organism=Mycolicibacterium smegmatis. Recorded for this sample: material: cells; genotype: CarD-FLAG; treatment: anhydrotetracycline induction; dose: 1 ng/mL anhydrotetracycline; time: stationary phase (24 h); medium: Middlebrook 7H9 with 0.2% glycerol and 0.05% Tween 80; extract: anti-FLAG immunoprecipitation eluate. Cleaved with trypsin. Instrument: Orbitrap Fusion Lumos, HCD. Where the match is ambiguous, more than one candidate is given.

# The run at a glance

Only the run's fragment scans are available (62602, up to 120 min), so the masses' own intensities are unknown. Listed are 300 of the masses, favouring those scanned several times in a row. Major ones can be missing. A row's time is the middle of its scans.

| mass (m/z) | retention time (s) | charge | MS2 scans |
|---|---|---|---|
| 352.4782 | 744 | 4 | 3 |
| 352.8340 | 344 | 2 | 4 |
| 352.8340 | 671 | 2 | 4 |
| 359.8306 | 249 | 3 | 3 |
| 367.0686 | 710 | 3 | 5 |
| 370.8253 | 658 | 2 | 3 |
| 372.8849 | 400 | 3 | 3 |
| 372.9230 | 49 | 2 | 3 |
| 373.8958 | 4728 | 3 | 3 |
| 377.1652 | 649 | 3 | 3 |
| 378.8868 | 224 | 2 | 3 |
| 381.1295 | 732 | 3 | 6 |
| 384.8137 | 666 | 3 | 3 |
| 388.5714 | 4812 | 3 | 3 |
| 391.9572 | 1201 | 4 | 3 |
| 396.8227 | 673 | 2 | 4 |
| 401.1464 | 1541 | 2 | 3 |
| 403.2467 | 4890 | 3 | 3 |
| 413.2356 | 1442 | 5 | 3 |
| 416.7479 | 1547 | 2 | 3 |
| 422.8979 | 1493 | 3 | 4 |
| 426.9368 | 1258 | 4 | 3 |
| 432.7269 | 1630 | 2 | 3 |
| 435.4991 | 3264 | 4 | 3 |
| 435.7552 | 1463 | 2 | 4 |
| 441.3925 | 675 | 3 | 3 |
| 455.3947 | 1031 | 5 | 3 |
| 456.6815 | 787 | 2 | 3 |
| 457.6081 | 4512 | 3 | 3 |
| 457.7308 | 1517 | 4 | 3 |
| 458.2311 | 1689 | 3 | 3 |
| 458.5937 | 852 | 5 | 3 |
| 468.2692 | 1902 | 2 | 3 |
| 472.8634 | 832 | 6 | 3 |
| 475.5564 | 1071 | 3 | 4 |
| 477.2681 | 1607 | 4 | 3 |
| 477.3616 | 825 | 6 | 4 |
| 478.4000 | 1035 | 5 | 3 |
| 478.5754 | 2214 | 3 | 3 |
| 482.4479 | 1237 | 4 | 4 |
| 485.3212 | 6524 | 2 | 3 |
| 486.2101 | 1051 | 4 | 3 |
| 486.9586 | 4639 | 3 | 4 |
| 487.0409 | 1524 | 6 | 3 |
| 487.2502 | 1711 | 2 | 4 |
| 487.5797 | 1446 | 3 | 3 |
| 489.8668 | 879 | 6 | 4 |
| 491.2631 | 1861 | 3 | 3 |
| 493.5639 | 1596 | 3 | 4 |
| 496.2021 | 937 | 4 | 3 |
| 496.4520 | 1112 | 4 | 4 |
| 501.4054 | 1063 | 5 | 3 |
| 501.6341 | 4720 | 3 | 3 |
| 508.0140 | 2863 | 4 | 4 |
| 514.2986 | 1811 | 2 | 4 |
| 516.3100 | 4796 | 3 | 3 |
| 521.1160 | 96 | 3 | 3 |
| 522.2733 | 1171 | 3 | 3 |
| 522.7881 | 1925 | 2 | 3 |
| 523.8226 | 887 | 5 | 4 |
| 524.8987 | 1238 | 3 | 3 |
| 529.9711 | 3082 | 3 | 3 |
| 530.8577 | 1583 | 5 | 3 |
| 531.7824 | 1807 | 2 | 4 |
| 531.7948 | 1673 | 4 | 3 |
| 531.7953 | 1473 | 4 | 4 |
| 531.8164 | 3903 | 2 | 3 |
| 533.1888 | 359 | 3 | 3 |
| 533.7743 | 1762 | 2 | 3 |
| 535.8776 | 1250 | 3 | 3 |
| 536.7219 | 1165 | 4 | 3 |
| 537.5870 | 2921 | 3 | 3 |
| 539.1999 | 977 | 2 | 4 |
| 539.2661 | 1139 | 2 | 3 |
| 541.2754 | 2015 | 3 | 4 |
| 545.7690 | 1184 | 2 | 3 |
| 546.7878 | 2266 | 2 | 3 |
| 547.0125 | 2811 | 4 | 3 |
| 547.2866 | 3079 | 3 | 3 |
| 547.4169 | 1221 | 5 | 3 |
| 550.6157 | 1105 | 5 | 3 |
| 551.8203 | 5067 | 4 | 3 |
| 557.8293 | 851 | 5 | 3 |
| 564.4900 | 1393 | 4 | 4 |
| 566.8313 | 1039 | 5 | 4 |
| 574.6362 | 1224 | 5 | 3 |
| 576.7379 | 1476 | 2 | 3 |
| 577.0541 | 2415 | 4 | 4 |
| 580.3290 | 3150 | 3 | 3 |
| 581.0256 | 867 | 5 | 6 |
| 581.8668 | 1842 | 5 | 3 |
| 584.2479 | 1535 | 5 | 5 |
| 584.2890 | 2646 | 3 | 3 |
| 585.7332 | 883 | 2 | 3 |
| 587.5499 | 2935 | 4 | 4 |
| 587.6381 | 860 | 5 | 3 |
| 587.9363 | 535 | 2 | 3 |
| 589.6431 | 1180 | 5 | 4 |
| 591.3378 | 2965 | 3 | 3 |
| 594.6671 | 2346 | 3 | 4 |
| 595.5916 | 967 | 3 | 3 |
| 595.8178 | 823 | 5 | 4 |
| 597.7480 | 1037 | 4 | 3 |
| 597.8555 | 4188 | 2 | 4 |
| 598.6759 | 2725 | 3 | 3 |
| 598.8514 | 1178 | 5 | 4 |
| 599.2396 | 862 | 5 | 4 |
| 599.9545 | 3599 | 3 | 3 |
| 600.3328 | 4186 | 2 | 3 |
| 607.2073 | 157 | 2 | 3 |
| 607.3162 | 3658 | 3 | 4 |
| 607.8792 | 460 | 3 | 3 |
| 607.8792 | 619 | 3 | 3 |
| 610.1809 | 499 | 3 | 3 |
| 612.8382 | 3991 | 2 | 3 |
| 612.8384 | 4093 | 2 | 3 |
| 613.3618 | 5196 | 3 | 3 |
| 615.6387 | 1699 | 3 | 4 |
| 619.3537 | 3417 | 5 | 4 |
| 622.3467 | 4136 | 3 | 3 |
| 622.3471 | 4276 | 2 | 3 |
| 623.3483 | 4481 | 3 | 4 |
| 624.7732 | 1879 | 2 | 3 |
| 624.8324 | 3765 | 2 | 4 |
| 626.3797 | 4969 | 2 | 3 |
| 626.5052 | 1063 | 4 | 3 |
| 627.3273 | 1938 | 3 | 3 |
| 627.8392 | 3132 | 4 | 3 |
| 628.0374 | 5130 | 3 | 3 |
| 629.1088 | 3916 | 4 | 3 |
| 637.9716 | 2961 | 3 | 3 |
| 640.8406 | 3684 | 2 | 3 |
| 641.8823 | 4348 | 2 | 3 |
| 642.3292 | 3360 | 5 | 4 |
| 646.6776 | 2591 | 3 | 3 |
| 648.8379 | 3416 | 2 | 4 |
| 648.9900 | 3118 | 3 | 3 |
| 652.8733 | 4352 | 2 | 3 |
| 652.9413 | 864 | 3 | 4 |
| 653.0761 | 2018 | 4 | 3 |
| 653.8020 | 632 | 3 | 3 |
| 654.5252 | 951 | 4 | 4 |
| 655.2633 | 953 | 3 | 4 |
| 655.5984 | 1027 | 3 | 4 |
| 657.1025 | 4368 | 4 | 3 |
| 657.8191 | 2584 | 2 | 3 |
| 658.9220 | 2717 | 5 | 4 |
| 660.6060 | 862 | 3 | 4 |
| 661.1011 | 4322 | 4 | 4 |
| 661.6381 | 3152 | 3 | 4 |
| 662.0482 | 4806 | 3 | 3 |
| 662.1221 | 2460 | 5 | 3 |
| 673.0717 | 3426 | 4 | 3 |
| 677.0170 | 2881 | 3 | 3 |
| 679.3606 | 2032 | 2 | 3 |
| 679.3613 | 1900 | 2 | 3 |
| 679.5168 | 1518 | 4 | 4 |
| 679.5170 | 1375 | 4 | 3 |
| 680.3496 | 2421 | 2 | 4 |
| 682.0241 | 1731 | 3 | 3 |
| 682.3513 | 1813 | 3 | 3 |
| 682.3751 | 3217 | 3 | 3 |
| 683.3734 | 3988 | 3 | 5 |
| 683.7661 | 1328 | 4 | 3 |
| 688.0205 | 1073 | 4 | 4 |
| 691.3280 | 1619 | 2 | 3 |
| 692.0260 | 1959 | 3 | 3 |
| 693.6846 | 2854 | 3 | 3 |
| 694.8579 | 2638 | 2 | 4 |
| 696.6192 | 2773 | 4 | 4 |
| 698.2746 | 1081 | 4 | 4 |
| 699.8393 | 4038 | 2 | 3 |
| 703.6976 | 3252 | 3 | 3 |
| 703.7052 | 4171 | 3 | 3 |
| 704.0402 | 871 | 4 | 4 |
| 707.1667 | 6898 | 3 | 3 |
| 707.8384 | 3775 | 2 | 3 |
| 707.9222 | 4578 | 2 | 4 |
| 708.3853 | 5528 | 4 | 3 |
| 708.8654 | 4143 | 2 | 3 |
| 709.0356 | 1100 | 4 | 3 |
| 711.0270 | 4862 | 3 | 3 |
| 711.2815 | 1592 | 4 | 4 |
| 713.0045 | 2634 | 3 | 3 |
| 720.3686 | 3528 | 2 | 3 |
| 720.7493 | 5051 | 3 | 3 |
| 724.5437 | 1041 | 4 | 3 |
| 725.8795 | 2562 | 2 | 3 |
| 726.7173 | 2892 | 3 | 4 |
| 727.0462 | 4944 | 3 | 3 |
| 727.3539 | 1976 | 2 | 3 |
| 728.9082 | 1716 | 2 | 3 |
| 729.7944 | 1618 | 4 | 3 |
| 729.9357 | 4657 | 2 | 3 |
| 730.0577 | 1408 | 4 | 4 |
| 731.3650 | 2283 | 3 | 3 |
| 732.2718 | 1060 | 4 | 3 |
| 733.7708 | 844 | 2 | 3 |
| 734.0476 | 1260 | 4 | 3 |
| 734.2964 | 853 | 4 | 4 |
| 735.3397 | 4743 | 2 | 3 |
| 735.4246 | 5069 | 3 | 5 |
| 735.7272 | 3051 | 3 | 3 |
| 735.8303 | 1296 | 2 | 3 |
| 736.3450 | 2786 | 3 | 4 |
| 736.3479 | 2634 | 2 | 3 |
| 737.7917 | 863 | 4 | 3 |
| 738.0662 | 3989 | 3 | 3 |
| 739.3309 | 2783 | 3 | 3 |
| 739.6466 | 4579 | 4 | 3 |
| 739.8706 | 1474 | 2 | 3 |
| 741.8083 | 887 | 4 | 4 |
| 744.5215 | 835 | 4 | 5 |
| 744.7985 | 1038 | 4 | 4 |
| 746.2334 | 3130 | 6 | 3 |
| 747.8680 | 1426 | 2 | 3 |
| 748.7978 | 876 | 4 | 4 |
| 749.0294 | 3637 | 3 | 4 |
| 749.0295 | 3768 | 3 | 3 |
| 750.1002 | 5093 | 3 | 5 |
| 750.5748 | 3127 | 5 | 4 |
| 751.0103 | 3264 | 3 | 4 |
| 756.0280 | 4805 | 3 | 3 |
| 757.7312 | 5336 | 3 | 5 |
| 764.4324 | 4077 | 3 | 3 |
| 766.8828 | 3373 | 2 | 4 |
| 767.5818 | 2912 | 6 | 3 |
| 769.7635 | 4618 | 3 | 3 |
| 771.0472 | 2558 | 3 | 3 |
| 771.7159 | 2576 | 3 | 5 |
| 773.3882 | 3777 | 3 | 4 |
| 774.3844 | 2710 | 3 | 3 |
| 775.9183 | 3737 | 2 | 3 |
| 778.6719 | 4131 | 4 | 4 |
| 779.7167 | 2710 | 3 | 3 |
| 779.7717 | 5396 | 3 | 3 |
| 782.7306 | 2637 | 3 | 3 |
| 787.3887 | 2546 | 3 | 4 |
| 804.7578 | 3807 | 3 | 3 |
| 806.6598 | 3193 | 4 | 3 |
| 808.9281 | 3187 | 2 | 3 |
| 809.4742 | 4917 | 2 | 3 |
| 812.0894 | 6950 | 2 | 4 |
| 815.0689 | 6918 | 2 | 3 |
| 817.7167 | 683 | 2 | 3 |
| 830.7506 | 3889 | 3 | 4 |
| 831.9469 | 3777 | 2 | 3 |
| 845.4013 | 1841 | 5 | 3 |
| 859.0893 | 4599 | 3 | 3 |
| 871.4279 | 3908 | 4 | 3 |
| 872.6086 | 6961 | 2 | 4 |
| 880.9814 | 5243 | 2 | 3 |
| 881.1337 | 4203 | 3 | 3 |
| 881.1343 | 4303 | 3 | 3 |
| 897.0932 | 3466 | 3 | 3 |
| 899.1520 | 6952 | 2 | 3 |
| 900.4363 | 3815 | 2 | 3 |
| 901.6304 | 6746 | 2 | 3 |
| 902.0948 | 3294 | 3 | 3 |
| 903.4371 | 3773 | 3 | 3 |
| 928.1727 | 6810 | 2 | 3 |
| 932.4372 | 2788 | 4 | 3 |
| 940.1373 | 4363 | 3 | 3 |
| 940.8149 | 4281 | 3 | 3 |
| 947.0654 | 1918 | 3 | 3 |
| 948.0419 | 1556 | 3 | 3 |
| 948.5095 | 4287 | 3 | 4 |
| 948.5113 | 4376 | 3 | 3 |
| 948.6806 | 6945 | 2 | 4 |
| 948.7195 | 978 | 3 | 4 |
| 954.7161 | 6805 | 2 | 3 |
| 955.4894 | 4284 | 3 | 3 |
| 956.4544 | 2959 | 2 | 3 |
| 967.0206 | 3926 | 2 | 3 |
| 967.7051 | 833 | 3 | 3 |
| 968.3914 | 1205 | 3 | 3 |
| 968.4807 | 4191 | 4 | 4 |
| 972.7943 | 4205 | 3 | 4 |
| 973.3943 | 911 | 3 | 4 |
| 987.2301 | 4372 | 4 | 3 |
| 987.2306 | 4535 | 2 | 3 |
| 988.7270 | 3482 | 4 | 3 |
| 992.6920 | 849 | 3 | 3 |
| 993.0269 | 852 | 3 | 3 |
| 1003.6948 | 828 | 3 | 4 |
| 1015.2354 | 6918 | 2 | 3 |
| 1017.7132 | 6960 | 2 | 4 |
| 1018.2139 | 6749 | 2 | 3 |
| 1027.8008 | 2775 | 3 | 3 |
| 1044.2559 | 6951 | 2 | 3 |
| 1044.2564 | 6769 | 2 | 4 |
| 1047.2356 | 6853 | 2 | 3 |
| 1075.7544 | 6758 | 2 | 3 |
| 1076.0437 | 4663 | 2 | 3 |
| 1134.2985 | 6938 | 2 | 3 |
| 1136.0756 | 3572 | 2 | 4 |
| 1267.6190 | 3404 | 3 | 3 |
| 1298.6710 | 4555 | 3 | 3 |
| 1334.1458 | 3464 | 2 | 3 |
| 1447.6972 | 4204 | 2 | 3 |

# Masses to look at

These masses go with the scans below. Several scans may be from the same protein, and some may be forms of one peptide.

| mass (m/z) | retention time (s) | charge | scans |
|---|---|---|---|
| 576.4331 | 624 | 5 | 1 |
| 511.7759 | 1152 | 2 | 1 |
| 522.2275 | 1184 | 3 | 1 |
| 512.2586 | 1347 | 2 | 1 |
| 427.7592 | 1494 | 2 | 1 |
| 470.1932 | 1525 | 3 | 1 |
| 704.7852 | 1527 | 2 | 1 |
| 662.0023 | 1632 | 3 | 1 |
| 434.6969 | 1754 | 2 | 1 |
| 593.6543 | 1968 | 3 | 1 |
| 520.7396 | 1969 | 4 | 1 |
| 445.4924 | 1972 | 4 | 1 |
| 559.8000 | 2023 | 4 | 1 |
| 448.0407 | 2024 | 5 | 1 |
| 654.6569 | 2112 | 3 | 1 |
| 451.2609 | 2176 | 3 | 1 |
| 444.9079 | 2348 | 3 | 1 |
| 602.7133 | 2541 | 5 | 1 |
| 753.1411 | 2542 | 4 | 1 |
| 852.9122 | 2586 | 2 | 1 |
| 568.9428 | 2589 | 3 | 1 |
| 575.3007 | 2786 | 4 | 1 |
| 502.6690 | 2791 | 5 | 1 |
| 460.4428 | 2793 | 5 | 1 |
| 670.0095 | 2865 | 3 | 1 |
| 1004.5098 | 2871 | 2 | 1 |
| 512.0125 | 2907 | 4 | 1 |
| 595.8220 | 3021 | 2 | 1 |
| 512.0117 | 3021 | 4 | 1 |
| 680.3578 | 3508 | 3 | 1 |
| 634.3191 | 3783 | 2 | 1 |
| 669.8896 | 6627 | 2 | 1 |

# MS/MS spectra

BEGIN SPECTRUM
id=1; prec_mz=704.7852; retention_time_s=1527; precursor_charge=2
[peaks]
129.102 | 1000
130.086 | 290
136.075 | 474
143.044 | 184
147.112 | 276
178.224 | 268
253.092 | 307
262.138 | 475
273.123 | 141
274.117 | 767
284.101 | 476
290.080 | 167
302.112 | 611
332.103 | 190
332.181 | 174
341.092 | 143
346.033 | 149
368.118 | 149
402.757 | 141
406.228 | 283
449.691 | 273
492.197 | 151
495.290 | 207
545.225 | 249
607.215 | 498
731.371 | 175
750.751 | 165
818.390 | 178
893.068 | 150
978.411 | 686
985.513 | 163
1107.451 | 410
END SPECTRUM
Ranking:
1) DWEC(+57.02)YC(+57.02)GKYK - confident
From: DNA-directed RNA polymerase subunit beta' (rpoC, A0QS66)
Assignments: 147.112 -> y1, 495.290 -> y4, 978.411 -> y7, 1107.451 -> y8, 302.112 -> b2, 129.102 -> y1-H2O, 130.086 -> y1-NH3, 545.225 -> y8-H2O^2, 284.101 -> b2-H2O, 274.117 -> a2, 290.080 -> int. EC(+57.02), 136.075 -> Y immonium

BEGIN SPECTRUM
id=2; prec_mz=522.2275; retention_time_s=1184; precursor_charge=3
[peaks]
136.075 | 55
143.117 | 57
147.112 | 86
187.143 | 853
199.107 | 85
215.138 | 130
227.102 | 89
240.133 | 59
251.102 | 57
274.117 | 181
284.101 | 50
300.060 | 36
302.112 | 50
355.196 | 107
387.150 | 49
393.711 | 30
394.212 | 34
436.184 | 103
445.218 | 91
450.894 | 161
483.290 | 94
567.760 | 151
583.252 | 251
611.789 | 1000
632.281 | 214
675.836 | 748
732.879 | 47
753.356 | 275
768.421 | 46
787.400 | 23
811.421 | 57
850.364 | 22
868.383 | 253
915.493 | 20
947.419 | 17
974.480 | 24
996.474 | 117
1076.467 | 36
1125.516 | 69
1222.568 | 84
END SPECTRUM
Ranking:
1) DWEC(+57.02)YC(+57.02)GKYKR - probable
From: DNA-directed RNA polymerase subunit beta' (rpoC, A0QS66)
Assignments: 811.421 -> y6, 974.480 -> y7, 567.760 -> y8^2, 632.281 -> y9^2, 302.112 -> b2, 284.101 -> b2-H2O, 274.117 -> a2, 136.075 -> Y immonium
Probably co-isolated: TLKPEKDGLFC(+57.02)EK (3+, m/z 522.27): 147.112 -> y1, 215.138 -> b2, 436.184 -> y3, 583.252 -> y4, 753.356 -> y6, 868.383 -> y7, 996.474 -> y8, 1125.516 -> y9, 1222.568 -> y10

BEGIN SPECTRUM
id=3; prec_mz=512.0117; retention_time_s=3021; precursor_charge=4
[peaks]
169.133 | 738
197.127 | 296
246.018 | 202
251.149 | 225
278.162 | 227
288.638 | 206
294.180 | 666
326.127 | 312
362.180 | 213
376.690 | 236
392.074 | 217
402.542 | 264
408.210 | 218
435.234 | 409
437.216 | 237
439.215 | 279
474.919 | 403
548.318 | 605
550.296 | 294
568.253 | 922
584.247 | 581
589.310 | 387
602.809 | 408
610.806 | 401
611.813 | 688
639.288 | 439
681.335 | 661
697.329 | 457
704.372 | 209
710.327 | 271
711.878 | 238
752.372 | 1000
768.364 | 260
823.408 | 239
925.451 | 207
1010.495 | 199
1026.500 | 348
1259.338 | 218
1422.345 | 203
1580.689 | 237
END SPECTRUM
Ranking:
1) MGHIELAAPVTHIW(+31.99)YFK - probable
From: DNA-directed RNA polymerase subunit beta' (rpoC, A0QS66)
Assignments: 294.180 -> y2, 925.451 -> y6, 1026.500 -> y7, 611.813 -> y9^2, 408.210 -> y9^3, 326.127 -> b3, 568.253 -> b5, 681.335 -> b6, 752.372 -> b7, 376.690 -> b7^2, 823.408 -> b8, 602.809 -> y9-H2O^2, 169.133 -> int. PV-CO, 197.127 -> int. PV, 251.149 -> int. HI, 435.234 -> int. PVTH, 437.216 -> int. GHIE, 548.318 -> int. PVTHI

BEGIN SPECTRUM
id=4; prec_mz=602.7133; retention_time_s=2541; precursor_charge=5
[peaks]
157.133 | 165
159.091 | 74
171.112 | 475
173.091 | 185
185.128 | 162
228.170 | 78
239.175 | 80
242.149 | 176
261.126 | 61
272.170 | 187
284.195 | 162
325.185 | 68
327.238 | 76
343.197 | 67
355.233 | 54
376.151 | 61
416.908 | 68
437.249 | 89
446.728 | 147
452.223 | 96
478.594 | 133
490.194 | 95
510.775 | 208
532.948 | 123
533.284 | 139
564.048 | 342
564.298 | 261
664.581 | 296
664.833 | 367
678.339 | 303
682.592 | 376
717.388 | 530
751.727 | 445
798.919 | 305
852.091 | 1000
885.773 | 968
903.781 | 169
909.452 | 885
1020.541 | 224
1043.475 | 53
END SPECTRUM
Ranking:
1) IGLATADDIRNWSYGEVKKPETINYR - probable
From: DNA-directed RNA polymerase subunit beta' (rpoC, A0QS66)
Assignments: 452.223 -> y3, 446.728 -> y7^2, 1020.541 -> y8, 510.775 -> y8^2, 717.388 -> y12^2, 478.594 -> y12^3, 798.919 -> y13^2, 532.948 -> y13^3, 751.727 -> y18^3, 852.091 -> y21^3, 885.773 -> y22^3, 909.452 -> y23^3, 171.112 -> b2, 284.195 -> b3, 355.233 -> b4, 327.238 -> a4, 157.133 -> int. LA-CO, 173.091 -> int. AT, 185.128 -> int. LA, 228.170 -> int. VK, 242.149 -> int. GLA, 343.197 -> int. GLAT, 159.091 -> W immonium, 533.284 -> y13^3 iso1

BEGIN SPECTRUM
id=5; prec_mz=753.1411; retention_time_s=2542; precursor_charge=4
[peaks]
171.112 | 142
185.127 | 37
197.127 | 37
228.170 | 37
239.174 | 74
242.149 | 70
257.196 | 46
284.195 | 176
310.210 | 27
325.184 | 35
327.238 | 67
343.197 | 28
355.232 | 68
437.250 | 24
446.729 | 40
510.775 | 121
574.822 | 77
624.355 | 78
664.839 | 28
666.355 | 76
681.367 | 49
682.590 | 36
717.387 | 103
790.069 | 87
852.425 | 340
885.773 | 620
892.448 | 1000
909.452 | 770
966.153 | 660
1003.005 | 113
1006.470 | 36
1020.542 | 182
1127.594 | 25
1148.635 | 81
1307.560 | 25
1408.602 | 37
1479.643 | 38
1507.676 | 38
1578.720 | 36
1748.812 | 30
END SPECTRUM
Same neutral mass as scan 4, at another charge and at about the same time. Recurring here: that scan's b3, b4, y7^2, y8, y8^2, y12^2, y22^3 and y23^3.
Ranking:
1) IGLATADDIRNWSYGEVKKPETINYR - probable
From: DNA-directed RNA polymerase subunit beta' (rpoC, A0QS66)
Assignments: 666.355 -> y5, 892.448 -> y7, 446.729 -> y7^2, 1020.542 -> y8, 510.775 -> y8^2, 1148.635 -> y9, 574.822 -> y9^2, 624.355 -> y10^2, 717.387 -> y12^2, 790.069 -> y19^3, 885.773 -> y22^3, 909.452 -> y23^3, 966.153 -> y25^3, 171.112 -> b2, 284.195 -> b3, 355.232 -> b4, 327.238 -> a4, 185.127 -> int. LA, 228.170 -> int. VK, 242.149 -> int. GLA, 257.196 -> int. KK, 343.197 -> int. GLAT

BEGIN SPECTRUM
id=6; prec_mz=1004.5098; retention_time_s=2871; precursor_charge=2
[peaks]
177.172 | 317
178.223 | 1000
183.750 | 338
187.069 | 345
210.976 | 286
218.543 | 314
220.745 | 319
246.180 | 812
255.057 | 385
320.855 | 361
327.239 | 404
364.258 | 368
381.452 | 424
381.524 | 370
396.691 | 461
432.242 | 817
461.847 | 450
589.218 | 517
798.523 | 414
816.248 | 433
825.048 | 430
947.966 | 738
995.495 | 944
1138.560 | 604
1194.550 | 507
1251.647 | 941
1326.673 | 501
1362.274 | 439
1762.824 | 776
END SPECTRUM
Ranking:
1) IGLATADDIRNWSYGEVK - probable
From: DNA-directed RNA polymerase subunit beta' (rpoC, A0QS66)
Assignments: 246.180 -> y2, 432.242 -> y4, 1138.560 -> y9, 1251.647 -> y10, 947.966 -> y17^2, 1326.673 -> b12, 1762.824 -> b16, 995.495 -> prec-H2O^2, 187.069 -> int. AD

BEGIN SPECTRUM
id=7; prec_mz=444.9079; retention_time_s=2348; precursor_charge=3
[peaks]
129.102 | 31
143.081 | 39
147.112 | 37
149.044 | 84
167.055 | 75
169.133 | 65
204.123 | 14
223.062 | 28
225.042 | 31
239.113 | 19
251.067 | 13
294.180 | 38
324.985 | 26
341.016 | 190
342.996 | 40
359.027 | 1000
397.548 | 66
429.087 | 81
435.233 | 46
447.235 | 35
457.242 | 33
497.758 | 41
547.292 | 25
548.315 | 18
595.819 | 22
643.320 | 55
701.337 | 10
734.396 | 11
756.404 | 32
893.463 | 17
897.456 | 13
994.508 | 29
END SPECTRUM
Ranking:
1) AAPVTHIWYFK - confident
From: DNA-directed RNA polymerase subunit beta' (rpoC, A0QS66)
Assignments: 147.112 -> y1, 294.180 -> y2, 457.242 -> y3, 643.320 -> y4, 756.404 -> y5, 893.463 -> y6, 447.235 -> y6^2, 994.508 -> y7, 497.758 -> y7^2, 547.292 -> y8^2, 595.819 -> y9^2, 397.548 -> y9^3, 143.081 -> b2, 129.102 -> y1-H2O

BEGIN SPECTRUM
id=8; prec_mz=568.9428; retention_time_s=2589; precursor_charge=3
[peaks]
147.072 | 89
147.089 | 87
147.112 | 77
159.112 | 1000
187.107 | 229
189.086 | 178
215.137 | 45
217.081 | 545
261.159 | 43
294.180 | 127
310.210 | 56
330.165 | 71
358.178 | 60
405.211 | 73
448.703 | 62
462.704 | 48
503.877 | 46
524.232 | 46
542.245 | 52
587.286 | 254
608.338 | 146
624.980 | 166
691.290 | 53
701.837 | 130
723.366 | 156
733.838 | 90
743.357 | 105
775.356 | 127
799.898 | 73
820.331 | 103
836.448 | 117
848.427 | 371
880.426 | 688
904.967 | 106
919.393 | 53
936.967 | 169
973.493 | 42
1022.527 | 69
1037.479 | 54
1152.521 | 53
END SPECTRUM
Ranking:
1) SEETLLIVEDDADQK - probable
From: Integral membrane protein (MSMEG_4208, A0QZZ7)
Assignments: 147.112 -> y1, 691.290 -> y6, 820.331 -> y7, 919.393 -> y8, 217.081 -> b2, 542.245 -> b5-H2O, 189.086 -> a2

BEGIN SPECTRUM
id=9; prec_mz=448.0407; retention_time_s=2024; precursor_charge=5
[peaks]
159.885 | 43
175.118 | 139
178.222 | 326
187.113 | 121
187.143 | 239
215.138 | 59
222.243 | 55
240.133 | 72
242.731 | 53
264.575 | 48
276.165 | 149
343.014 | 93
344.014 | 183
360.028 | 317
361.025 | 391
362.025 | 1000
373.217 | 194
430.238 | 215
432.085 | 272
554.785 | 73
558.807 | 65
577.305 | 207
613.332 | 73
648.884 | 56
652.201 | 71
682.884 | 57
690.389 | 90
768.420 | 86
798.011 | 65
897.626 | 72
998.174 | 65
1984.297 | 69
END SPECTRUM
Ranking:
1) TLKPEKDGLFC(+57.02)EKIFGPTR - probable
From: DNA-directed RNA polymerase subunit beta' (rpoC, A0QS66)
Assignments: 175.118 -> y1, 276.165 -> y2, 373.217 -> y3, 187.113 -> y3^2, 430.238 -> y4, 577.305 -> y5, 690.389 -> y6, 215.138 -> b2, 187.143 -> a2

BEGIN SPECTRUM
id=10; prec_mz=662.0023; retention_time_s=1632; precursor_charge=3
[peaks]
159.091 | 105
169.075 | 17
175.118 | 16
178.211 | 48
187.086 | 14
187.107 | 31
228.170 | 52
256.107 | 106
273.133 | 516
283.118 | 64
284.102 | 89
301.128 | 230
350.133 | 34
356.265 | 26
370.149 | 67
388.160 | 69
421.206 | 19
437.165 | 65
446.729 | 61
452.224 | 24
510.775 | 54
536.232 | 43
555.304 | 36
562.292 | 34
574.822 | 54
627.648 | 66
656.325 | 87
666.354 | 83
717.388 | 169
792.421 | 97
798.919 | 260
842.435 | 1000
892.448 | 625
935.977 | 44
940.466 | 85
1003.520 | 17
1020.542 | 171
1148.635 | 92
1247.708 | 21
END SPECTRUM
Against scan 4, this peptide measures about 1025.55 Da lighter. Shared peaks include that scan's y3, y7^2, y8, y8^2, y12^2 and y13^2.
Ranking:
1) NWSYGEVKKPETINYR - confident
From: DNA-directed RNA polymerase subunit beta' (rpoC, A0QS66)
Assignments: 175.118 -> y1, 452.224 -> y3, 666.354 -> y5, 892.448 -> y7, 446.729 -> y7^2, 1020.542 -> y8, 510.775 -> y8^2, 1148.635 -> y9, 574.822 -> y9^2, 1247.708 -> y10, 717.388 -> y12^2, 798.919 -> y13^2, 842.435 -> y14^2, 301.128 -> b2, 388.160 -> b3, 1003.520 -> y8-NH3, 283.118 -> b2-H2O, 284.102 -> b2-NH3, 370.149 -> b3-H2O, 273.133 -> a2, 656.325 -> prec-NH3^3, 228.170 -> int. VK, 350.133 -> int. YGE, 356.265 -> int. VKK, 437.165 -> int. SYGE, 159.091 -> W immonium

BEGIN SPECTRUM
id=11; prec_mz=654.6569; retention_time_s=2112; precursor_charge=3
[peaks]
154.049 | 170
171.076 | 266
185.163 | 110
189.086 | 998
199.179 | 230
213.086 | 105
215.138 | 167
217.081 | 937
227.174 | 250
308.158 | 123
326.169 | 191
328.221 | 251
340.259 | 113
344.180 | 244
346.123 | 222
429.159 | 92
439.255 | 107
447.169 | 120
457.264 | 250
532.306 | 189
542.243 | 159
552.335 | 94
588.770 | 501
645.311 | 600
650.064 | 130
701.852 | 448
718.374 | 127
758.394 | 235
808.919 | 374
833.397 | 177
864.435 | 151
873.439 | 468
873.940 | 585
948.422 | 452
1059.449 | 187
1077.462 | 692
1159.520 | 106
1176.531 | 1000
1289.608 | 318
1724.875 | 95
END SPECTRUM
Against scan 8, this peptide measures about 257.14 Da heavier. Shared peaks include scan 8's b2. Shifted by that mass: scan 8's y6 to 948.422 (y8 here), y7 to 1077.462 (y9 here), y8 to 1176.531 (y10 here).
Ranking:
1) SEETLLIVEDDADQKEK - confident
From: Integral membrane protein (MSMEG_4208, A0QZZ7)
Assignments: 532.306 -> y4, 718.374 -> y6, 833.397 -> y7, 948.422 -> y8, 1077.462 -> y9, 1176.531 -> y10, 588.770 -> y10^2, 1289.608 -> y11, 645.311 -> y11^2, 701.852 -> y12^2, 758.394 -> y13^2, 808.919 -> y14^2, 873.439 -> y15^2, 217.081 -> b2, 346.123 -> b3, 447.169 -> b4, 1059.449 -> y9-H2O, 864.435 -> y15-H2O^2, 429.159 -> b4-H2O, 542.243 -> b5-H2O, 189.086 -> a2, 199.179 -> int. LL-CO, 215.138 -> int. TL, 227.174 -> int. LL, 326.169 -> int. ETL-H2O, 328.221 -> int. TLL, 340.259 -> int. LLI, 344.180 -> int. ETL, 457.264 -> int. ETLL, 873.940 -> y15^2 iso1

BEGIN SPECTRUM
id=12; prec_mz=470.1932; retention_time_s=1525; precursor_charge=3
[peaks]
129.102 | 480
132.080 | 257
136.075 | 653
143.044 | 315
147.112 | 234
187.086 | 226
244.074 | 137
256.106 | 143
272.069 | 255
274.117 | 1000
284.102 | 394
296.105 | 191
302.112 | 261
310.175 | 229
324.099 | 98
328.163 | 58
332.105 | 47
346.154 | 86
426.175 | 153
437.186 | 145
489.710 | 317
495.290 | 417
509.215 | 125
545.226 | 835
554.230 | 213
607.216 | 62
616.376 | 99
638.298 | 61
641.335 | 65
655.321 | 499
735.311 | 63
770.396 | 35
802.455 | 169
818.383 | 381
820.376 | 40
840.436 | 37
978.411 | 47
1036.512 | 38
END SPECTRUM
Same neutral mass as scan 1, in a different charge state and at about the same time. Recurring here: scan 1's b2, y1, y4 and y7.
Ranking:
1) DWEC(+57.02)YC(+57.02)GKYK - confident
From: DNA-directed RNA polymerase subunit beta' (rpoC, A0QS66)
Assignments: 147.112 -> y1, 310.175 -> y2, 495.290 -> y4, 655.321 -> y5, 328.163 -> y5^2, 818.383 -> y6, 978.411 -> y7, 489.710 -> y7^2, 554.230 -> y8^2, 302.112 -> b2, 129.102 -> y1-H2O, 638.298 -> y5-NH3, 545.226 -> y8-H2O^2, 284.102 -> b2-H2O, 274.117 -> a2, 296.105 -> int. C(+57.02)Y-CO, 324.099 -> int. C(+57.02)Y, 346.154 -> int. C(+57.02)GK, 509.215 -> int. YC(+57.02)GK, 136.075 -> Y immonium

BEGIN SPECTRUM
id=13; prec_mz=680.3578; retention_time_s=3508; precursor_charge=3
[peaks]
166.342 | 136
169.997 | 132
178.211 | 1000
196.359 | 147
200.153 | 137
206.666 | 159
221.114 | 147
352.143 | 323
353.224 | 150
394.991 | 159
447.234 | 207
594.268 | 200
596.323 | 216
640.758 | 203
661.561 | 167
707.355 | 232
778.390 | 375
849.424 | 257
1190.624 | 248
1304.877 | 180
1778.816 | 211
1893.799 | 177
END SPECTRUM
Ranking:
1) (+26.02)-MGHIELAAPVTHIWYFK - unlikely
From: DNA-directed RNA polymerase subunit beta' (rpoC, A0QS66), if the peptide is right
Assignments: 447.234 -> y6^2, 1190.624 -> y9, 352.143 -> b3, 594.268 -> b5, 707.355 -> b6, 778.390 -> b7, 849.424 -> b8

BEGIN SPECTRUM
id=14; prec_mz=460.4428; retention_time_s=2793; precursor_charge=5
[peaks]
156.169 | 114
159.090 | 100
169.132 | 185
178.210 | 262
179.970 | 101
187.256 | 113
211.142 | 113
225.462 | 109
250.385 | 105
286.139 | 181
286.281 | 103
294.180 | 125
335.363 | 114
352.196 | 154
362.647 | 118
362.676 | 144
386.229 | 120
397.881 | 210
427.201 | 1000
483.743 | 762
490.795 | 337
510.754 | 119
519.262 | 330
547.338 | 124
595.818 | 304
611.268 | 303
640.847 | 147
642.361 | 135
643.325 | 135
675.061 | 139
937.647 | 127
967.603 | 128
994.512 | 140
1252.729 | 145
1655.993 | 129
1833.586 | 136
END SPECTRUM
Relative to scan 7, the neutral mass is about 965.48 Da heavier. Shared peaks include that scan's y2, y4, y7 and y9^2.
Ranking:
1) ERMGHIELAAPVTHIWYFK - confident
From: DNA-directed RNA polymerase subunit beta' (rpoC, A0QS66)
Assignments: 294.180 -> y2, 643.325 -> y4, 994.512 -> y7, 595.818 -> y9^2, 611.268 -> b5, 362.676 -> b6^2, 427.201 -> b7^2, 483.743 -> b8^2, 519.262 -> b9^2, 352.196 -> int. THI, 159.090 -> W immonium

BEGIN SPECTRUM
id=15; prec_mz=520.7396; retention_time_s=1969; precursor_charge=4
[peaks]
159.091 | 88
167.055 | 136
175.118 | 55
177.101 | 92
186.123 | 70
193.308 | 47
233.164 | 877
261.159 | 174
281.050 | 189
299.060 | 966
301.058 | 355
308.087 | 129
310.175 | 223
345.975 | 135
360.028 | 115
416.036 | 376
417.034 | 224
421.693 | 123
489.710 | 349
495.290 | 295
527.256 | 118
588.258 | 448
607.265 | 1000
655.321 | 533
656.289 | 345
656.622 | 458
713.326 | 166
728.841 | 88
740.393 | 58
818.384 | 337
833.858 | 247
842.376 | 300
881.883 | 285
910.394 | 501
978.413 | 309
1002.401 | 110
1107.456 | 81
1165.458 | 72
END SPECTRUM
Compared with scan 12, the neutral mass is about 671.37 Da heavier. Recurring here: scan 12's y2, y4, y5, y6, y7 and y7^2.
Ranking:
1) IFGPTRDWEC(+57.02)YC(+57.02)GKYK - confident
From: DNA-directed RNA polymerase subunit beta' (rpoC, A0QS66)
Assignments: 310.175 -> y2, 495.290 -> y4, 655.321 -> y5, 818.384 -> y6, 978.413 -> y7, 489.710 -> y7^2, 1107.456 -> y8, 881.883 -> y13^2, 588.258 -> y13^3, 910.394 -> y14^2, 607.265 -> y14^3, 656.289 -> y15^3, 261.159 -> b2, 233.164 -> a2, 186.123 -> int. GK, 159.091 -> W immonium, 656.622 -> y15^3 iso1

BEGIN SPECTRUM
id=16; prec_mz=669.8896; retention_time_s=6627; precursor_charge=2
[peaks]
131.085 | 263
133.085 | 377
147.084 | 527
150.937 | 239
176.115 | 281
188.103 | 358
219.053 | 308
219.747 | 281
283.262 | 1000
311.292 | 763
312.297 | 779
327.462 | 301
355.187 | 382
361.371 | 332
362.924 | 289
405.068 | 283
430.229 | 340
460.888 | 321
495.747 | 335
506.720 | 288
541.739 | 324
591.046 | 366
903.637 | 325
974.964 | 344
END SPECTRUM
Ranking: none found

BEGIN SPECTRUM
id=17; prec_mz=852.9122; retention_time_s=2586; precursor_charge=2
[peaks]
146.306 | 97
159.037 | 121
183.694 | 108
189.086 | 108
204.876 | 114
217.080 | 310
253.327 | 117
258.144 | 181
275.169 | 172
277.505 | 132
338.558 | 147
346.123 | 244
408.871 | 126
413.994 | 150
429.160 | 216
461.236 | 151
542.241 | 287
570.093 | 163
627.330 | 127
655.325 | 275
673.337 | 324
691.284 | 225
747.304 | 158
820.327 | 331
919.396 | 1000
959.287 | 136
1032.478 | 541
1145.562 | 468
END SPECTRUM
Same neutral mass as scan 8, in a different charge state and at about the same time. Recurring here: that scan's b2, y6, y7 and y8.
Ranking:
1) SEETLLIVEDDADQK - confident
From: Integral membrane protein (MSMEG_4208, A0QZZ7)
Assignments: 275.169 -> y2, 461.236 -> y4, 691.284 -> y6, 820.327 -> y7, 919.396 -> y8, 1032.478 -> y9, 1145.562 -> y10, 217.080 -> b2, 346.123 -> b3, 673.337 -> b6, 258.144 -> y2-NH3, 429.160 -> b4-H2O, 542.241 -> b5-H2O, 655.325 -> b6-H2O, 189.086 -> a2

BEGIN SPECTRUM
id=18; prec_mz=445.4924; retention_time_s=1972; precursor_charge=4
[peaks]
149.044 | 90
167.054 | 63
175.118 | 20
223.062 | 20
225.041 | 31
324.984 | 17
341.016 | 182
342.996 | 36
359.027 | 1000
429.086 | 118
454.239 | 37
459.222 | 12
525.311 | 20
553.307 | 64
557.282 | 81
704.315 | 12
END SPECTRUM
Ranking:
1) RPAEVIPVGRPWMDR - probable
From: Integral membrane protein (MSMEG_4208, A0QZZ7)
Assignments: 175.118 -> y1, 704.315 -> y5, 459.222 -> y7^2, 557.282 -> y9^2, 454.239 -> b4, 553.307 -> b5, 525.311 -> a5

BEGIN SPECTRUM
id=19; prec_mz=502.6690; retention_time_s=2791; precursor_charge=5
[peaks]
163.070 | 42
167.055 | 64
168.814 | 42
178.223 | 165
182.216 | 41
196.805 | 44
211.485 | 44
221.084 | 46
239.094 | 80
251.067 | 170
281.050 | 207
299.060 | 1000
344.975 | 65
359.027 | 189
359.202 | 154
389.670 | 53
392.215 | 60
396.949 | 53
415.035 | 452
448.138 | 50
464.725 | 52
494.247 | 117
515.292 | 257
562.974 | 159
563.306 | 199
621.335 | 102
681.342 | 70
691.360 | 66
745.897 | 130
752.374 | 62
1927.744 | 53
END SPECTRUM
Compared with scan 3, the neutral mass is about 464.29 Da heavier. The peaks in common include that scan's b6 and b7. Moved by the same mass, divided by the ion's charge: scan 3's y9^3 to 562.974 (y14^3 here).
Ranking:
1) MGHIELAAPVTHIWYFKGVPSR - probable
From: DNA-directed RNA polymerase subunit beta' (rpoC, A0QS66)
Assignments: 359.202 -> y3, 515.292 -> y5, 745.897 -> y12^2, 562.974 -> y14^3, 681.342 -> b6, 752.374 -> b7, 563.306 -> y14^3 iso1

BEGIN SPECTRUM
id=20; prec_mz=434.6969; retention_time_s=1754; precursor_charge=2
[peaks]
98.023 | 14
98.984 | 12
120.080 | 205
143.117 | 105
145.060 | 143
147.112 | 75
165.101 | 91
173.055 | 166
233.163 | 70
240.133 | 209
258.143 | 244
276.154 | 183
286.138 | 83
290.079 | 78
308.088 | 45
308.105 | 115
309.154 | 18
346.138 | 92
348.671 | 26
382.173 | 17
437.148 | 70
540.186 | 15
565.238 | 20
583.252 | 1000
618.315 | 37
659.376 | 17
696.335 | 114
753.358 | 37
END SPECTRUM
Ranking:
1) DGLFC(+57.02)EK - confident
From: DNA-directed RNA polymerase subunit beta' (rpoC, A0QS66)
Assignments: 147.112 -> y1, 276.154 -> y2, 583.252 -> y4, 696.335 -> y5, 348.671 -> y5^2, 753.358 -> y6, 173.055 -> b2, 286.138 -> b3, 565.238 -> y4-H2O, 145.060 -> a2, 258.143 -> a3, 290.079 -> int. C(+57.02)E, 308.105 -> int. FC(+57.02), 437.148 -> int. FC(+57.02)E, 120.080 -> F immonium

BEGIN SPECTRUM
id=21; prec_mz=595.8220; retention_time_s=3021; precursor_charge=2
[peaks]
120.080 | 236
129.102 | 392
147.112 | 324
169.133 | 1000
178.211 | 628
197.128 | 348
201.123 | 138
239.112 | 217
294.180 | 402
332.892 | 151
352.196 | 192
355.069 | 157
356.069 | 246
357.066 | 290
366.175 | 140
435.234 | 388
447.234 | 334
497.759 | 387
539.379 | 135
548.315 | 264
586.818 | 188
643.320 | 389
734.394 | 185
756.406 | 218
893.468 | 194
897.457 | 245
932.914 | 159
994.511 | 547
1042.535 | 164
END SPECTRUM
Compared with scan 7, this peptide measures about 142.07 Da lighter. Shared peaks include that scan's y1, y2, y4, y5, y6, y6^2, y7 and y7^2.
Ranking:
1) PVTHIWYFK - confident
From: DNA-directed RNA polymerase subunit beta' (rpoC, A0QS66)
Assignments: 147.112 -> y1, 294.180 -> y2, 643.320 -> y4, 756.406 -> y5, 893.468 -> y6, 447.234 -> y6^2, 994.511 -> y7, 497.759 -> y7^2, 197.128 -> b2, 435.234 -> b4, 548.315 -> b5, 734.394 -> b6, 897.457 -> b7, 129.102 -> y1-H2O, 169.133 -> a2, 586.818 -> prec-H2O^2, 201.123 -> int. VT, 239.112 -> int. TH, 352.196 -> int. THI, 120.080 -> F immonium

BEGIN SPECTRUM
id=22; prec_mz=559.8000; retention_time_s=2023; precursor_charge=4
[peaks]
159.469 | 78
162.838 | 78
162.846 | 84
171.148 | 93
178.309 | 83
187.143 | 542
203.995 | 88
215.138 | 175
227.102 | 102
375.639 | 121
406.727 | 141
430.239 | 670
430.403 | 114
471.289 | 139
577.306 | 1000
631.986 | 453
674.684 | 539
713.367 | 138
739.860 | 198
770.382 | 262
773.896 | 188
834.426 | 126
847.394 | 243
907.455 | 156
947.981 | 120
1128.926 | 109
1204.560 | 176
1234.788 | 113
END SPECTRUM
Same neutral mass as scan 9, in a different charge state and at about the same time. Shared peaks include scan 9's b2, y4 and y5.
Ranking:
1) TLKPEKDGLFC(+57.02)EKIFGPTR - probable
From: DNA-directed RNA polymerase subunit beta' (rpoC, A0QS66)
Assignments: 430.239 -> y4, 577.306 -> y5, 770.382 -> y13^2, 834.426 -> y14^2, 631.986 -> y16^3, 674.684 -> y17^3, 215.138 -> b2, 406.727 -> b7^2, 773.896 -> b13^2, 187.143 -> a2, 227.102 -> int. PE

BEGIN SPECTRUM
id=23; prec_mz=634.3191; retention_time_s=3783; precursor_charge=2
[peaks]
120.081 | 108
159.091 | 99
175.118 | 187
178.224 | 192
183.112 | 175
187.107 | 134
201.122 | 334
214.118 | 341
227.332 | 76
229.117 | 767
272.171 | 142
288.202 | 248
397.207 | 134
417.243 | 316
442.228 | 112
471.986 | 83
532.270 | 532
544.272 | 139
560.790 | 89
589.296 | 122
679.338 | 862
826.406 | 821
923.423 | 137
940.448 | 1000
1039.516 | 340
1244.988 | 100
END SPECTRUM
Ranking:
1) LDVNFFDELR - confident
From: DNA-directed RNA polymerase subunit beta' (rpoC, A0QS66)
Assignments: 175.118 -> y1, 288.202 -> y2, 417.243 -> y3, 532.270 -> y4, 679.338 -> y5, 826.406 -> y6, 940.448 -> y7, 1039.516 -> y8, 229.117 -> b2, 442.228 -> b4, 589.296 -> b5, 923.423 -> y7-NH3, 201.122 -> a2, 214.118 -> int. VN, 120.081 -> F immonium

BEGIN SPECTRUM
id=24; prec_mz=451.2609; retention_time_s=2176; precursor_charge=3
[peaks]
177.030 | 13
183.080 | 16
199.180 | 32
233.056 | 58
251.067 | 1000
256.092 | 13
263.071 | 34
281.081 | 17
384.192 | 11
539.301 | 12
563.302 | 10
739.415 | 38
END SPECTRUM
Ranking:
1) LLDTGISLHNIR - probable
From: Transcriptional regulator, MerR family (MSMEI_3558, I7GA51)
Assignments: 539.301 -> y4, 739.415 -> y6, 563.302 -> y10^2, 199.180 -> a2

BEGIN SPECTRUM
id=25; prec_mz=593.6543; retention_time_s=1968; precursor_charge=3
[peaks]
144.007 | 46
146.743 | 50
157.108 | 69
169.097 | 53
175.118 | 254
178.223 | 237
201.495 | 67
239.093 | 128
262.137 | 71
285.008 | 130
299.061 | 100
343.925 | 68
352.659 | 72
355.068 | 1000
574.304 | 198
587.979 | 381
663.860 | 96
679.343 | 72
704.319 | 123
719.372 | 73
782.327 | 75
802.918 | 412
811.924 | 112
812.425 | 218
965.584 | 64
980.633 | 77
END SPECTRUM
Ranking:
1) RPAEVIPVGRPWMDR - possible
From: Integral membrane protein (MSMEG_4208, A0QZZ7), if the peptide is right
Assignments: 175.118 -> y1, 704.319 -> y5, 352.659 -> y5^2, 811.924 -> y14^2, 802.918 -> b14^2, 157.108 -> y1-H2O, 719.372 -> y12-NH3^2, 587.979 -> prec-NH3^3, 812.425 -> y14^2 iso1

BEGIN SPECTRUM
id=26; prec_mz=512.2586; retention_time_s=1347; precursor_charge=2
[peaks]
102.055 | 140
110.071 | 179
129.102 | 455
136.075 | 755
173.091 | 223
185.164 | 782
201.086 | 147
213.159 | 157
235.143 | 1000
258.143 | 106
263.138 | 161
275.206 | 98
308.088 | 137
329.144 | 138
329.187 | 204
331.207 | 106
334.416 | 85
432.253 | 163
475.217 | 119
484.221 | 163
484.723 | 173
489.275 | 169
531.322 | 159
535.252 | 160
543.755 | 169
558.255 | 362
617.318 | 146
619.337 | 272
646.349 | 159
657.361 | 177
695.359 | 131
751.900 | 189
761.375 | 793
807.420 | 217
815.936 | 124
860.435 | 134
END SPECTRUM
Ranking:
1) YVDDVTGVR - confident
From: Lumazine-binding protein (MSMEG_0767, A0QQI5)
Assignments: 331.207 -> y3, 432.253 -> y4, 531.322 -> y5, 646.349 -> y6, 761.375 -> y7, 860.435 -> y8, 263.138 -> b2, 235.143 -> a2, 258.143 -> int. VTG, 136.075 -> Y immonium

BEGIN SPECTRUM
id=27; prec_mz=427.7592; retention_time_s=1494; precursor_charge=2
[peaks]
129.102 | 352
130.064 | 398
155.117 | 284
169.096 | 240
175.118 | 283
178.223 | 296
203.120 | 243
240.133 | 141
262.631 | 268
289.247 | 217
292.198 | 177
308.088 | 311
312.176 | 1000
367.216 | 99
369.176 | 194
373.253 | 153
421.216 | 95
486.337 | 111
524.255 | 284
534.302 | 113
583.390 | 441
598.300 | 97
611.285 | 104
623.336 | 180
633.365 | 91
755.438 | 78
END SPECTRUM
Ranking:
1) VGDPIVVR - confident
From: EfeO-type cupredoxin-like domain-containing protein (MSMEG_6502, A0R6C7)
Assignments: 175.118 -> y1, 373.253 -> y3, 486.337 -> y4, 583.390 -> y5, 292.198 -> y5^2, 755.438 -> y7, 369.176 -> b4, 129.102 -> a2

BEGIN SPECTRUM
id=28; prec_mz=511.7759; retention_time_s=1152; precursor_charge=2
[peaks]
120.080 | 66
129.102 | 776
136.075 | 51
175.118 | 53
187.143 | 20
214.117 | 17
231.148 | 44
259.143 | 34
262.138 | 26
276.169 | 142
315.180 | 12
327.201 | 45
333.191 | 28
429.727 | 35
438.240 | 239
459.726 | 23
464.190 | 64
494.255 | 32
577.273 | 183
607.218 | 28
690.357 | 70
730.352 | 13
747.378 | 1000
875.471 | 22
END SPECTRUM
Ranking:
1) FKGIIC(+57.02)ER - confident
From: DNA-directed RNA polymerase subunit beta' (rpoC, A0QS66)
Assignments: 175.118 -> y1, 464.190 -> y3, 577.273 -> y4, 690.357 -> y5, 747.378 -> y6, 875.471 -> y7, 438.240 -> y7^2, 276.169 -> b2, 333.191 -> b3, 730.352 -> y6-NH3, 429.727 -> y7-NH3^2, 259.143 -> b2-NH3, 315.180 -> b3-H2O, 120.080 -> F immonium

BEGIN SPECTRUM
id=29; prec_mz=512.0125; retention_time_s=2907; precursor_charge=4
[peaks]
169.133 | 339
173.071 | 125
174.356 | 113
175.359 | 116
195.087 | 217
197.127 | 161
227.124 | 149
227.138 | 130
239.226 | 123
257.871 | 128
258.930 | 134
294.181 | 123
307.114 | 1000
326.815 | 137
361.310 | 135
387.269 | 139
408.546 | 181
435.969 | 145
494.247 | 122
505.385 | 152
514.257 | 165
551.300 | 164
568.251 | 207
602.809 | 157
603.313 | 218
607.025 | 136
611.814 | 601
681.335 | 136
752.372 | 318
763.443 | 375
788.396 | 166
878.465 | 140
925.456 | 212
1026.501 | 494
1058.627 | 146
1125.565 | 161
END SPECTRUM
The same precursor as scan 3, but 2 min earlier. Shared peaks include scan 3's b5, b6, b7, y2, y6, y7 and y9^2.
Ranking:
1) MGHIELAAPVTHIW(+31.99)YFK - probable
From: DNA-directed RNA polymerase subunit beta' (rpoC, A0QS66)
Assignments: 294.181 -> y2, 788.396 -> y5, 925.456 -> y6, 1026.501 -> y7, 1125.565 -> y8, 611.814 -> y9^2, 568.251 -> b5, 681.335 -> b6, 752.372 -> b7, 602.809 -> y9-H2O^2, 603.313 -> y9-H2O^2 iso1

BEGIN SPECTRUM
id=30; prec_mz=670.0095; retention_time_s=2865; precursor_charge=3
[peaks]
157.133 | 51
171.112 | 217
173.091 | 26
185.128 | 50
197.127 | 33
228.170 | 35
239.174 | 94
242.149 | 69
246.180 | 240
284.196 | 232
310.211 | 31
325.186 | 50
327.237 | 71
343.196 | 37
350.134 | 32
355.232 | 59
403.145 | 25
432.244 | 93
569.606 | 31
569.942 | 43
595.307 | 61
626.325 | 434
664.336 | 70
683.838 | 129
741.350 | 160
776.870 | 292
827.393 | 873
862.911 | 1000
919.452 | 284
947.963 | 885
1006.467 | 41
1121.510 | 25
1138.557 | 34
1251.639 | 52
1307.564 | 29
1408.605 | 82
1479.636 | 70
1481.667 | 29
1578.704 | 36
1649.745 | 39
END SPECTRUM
Same neutral mass as scan 6, in a different charge state and at about the same time. The peaks in common include scan 6's y2, y4, y9, y10 and y17^2.
Ranking:
1) IGLATADDIRNWSYGEVK - confident
From: DNA-directed RNA polymerase subunit beta' (rpoC, A0QS66)
Assignments: 246.180 -> y2, 432.244 -> y4, 595.307 -> y5, 1138.557 -> y9, 1251.639 -> y10, 626.325 -> y10^2, 683.838 -> y11^2, 741.350 -> y12^2, 776.870 -> y13^2, 827.393 -> y14^2, 862.911 -> y15^2, 919.452 -> y16^2, 947.963 -> y17^2, 171.112 -> b2, 284.196 -> b3, 355.232 -> b4, 228.170 -> y2-H2O, 327.237 -> a4, 664.336 -> prec-NH3^3, 157.133 -> int. LA-CO, 173.091 -> int. AT, 185.128 -> int. LA, 242.149 -> int. GLA, 343.196 -> int. GLAT, 350.134 -> int. YGE, 403.145 -> int. TADD

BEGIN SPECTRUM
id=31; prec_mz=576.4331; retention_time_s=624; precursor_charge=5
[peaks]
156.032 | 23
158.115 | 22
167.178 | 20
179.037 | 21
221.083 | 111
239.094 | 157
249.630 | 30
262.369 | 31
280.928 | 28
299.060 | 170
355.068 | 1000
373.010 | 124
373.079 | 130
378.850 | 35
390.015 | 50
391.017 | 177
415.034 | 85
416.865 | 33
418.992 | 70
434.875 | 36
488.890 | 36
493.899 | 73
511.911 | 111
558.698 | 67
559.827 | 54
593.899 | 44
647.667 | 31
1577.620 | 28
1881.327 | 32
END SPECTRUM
Ranking: not identified

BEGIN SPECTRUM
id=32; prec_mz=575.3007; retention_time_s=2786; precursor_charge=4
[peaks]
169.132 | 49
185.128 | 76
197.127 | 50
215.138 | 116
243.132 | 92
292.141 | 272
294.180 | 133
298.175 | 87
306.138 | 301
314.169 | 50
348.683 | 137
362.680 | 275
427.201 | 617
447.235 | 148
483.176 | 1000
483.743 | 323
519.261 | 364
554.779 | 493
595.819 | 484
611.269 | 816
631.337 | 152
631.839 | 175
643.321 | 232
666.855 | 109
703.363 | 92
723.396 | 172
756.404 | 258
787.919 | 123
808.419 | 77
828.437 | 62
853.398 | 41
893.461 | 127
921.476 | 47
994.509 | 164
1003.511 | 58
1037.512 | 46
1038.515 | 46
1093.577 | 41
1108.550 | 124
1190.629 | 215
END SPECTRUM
Same neutral mass as scan 14, at another charge and at about the same time. Shared peaks include that scan's b6^2, b7^2, b8^2, b9^2, y2, y4, y7 and y9^2.
Ranking:
1) ERMGHIELAAPVTHIWYFK - confident
From: DNA-directed RNA polymerase subunit beta' (rpoC, A0QS66)
Assignments: 294.180 -> y2, 643.321 -> y4, 756.404 -> y5, 893.461 -> y6, 447.235 -> y6^2, 994.509 -> y7, 1093.577 -> y8, 1190.629 -> y9, 595.819 -> y9^2, 631.337 -> y10^2, 666.855 -> y11^2, 723.396 -> y12^2, 787.919 -> y13^2, 611.269 -> b5, 306.138 -> b5^2, 362.680 -> b6^2, 853.398 -> b7, 427.201 -> b7^2, 483.743 -> b8^2, 1037.512 -> b9, 519.261 -> b9^2, 1108.550 -> b10, 554.779 -> b10^2, 703.363 -> b13^2, 828.437 -> b15^2, 921.476 -> b16^2, 169.132 -> int. PV-CO, 185.128 -> int. LA, 197.127 -> int. PV, 215.138 -> int. IE-CO, 243.132 -> int. IE, 298.175 -> int. PVT, 314.169 -> int. ELA, 631.839 -> y10^2 iso1, 1038.515 -> b9 iso1

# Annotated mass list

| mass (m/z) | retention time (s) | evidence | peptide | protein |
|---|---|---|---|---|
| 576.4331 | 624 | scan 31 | unassigned | - |
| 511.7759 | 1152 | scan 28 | FKGIIC(+57.02)ER | rpoC |
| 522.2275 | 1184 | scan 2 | DWEC(+57.02)YC(+57.02)GKYKR | rpoC |
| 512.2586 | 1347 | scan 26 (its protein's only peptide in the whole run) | YVDDVTGVR | Lumazine-binding protein (A0QQI5) (rests on one peptide) |
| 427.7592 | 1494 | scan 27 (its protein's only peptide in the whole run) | VGDPIVVR | EfeO-type cupredoxin-like domain-containing protein (A0R6C7) (rests on one peptide) |
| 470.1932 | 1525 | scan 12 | DWEC(+57.02)YC(+57.02)GKYK | rpoC |
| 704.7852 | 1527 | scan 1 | DWEC(+57.02)YC(+57.02)GKYK | rpoC |
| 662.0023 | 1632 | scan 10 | NWSYGEVKKPETINYR | rpoC |
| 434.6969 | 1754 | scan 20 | DGLFC(+57.02)EK | rpoC |
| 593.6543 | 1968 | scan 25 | RPAEVIPVGRPWMDR (uncertain) | Integral membrane protein (A0QZZ7), if the peptide is right |
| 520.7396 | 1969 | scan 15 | IFGPTRDWEC(+57.02)YC(+57.02)GKYK | rpoC |
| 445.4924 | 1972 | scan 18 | RPAEVIPVGRPWMDR | Integral membrane protein (A0QZZ7) |
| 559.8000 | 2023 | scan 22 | TLKPEKDGLFC(+57.02)EKIFGPTR | rpoC |
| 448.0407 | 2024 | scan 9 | TLKPEKDGLFC(+57.02)EKIFGPTR | rpoC |
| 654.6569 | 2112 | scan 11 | SEETLLIVEDDADQKEK | Integral membrane protein (A0QZZ7) |
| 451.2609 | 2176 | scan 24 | LLDTGISLHNIR | Transcriptional regulator, MerR family (I7GA51) |
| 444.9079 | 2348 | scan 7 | AAPVTHIWYFK | rpoC |
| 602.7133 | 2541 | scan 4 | IGLATADDIRNWSYGEVKKPETINYR | rpoC |
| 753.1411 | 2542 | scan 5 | IGLATADDIRNWSYGEVKKPETINYR | rpoC |
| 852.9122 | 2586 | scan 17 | SEETLLIVEDDADQK | Integral membrane protein (A0QZZ7) |
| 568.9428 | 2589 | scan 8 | SEETLLIVEDDADQK | Integral membrane protein (A0QZZ7) |
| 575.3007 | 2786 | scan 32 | ERMGHIELAAPVTHIWYFK | rpoC |
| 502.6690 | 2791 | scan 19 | MGHIELAAPVTHIWYFKGVPSR | rpoC |
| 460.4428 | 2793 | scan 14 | ERMGHIELAAPVTHIWYFK | rpoC |
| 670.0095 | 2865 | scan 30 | IGLATADDIRNWSYGEVK | rpoC |
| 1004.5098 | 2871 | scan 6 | IGLATADDIRNWSYGEVK | rpoC |
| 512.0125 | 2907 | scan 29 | MGHIELAAPVTHIW(+31.99)YFK | rpoC |
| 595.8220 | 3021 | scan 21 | PVTHIWYFK | rpoC |
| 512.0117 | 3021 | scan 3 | MGHIELAAPVTHIW(+31.99)YFK | rpoC |
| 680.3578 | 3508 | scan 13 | (+26.02)-MGHIELAAPVTHIWYFK (only a guess) | rpoC, if the peptide is right |
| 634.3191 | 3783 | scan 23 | LDVNFFDELR | rpoC |
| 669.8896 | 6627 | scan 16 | unassigned | - |

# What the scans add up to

- Scans 1, 2, 3, 4, 5, 6, 7, 9, 10, 12, 14, 15, 19, 20, 21, 22, 23, 28, 29, 30 and 32: 15 peptides of DNA-directed RNA polymerase subunit beta' (rpoC, A0QS66). These scans cover residues 2-67, 70-77 and 90-113 of its 1317 residues. Scan 13 may belong here too.
- Scans 8, 11, 17 and 18: 3 peptides of Integral membrane protein (MSMEG_4208, A0QZZ7). These scans cover residues 230-244 and 494-510 of its 514 residues. Scan 25 may belong here too.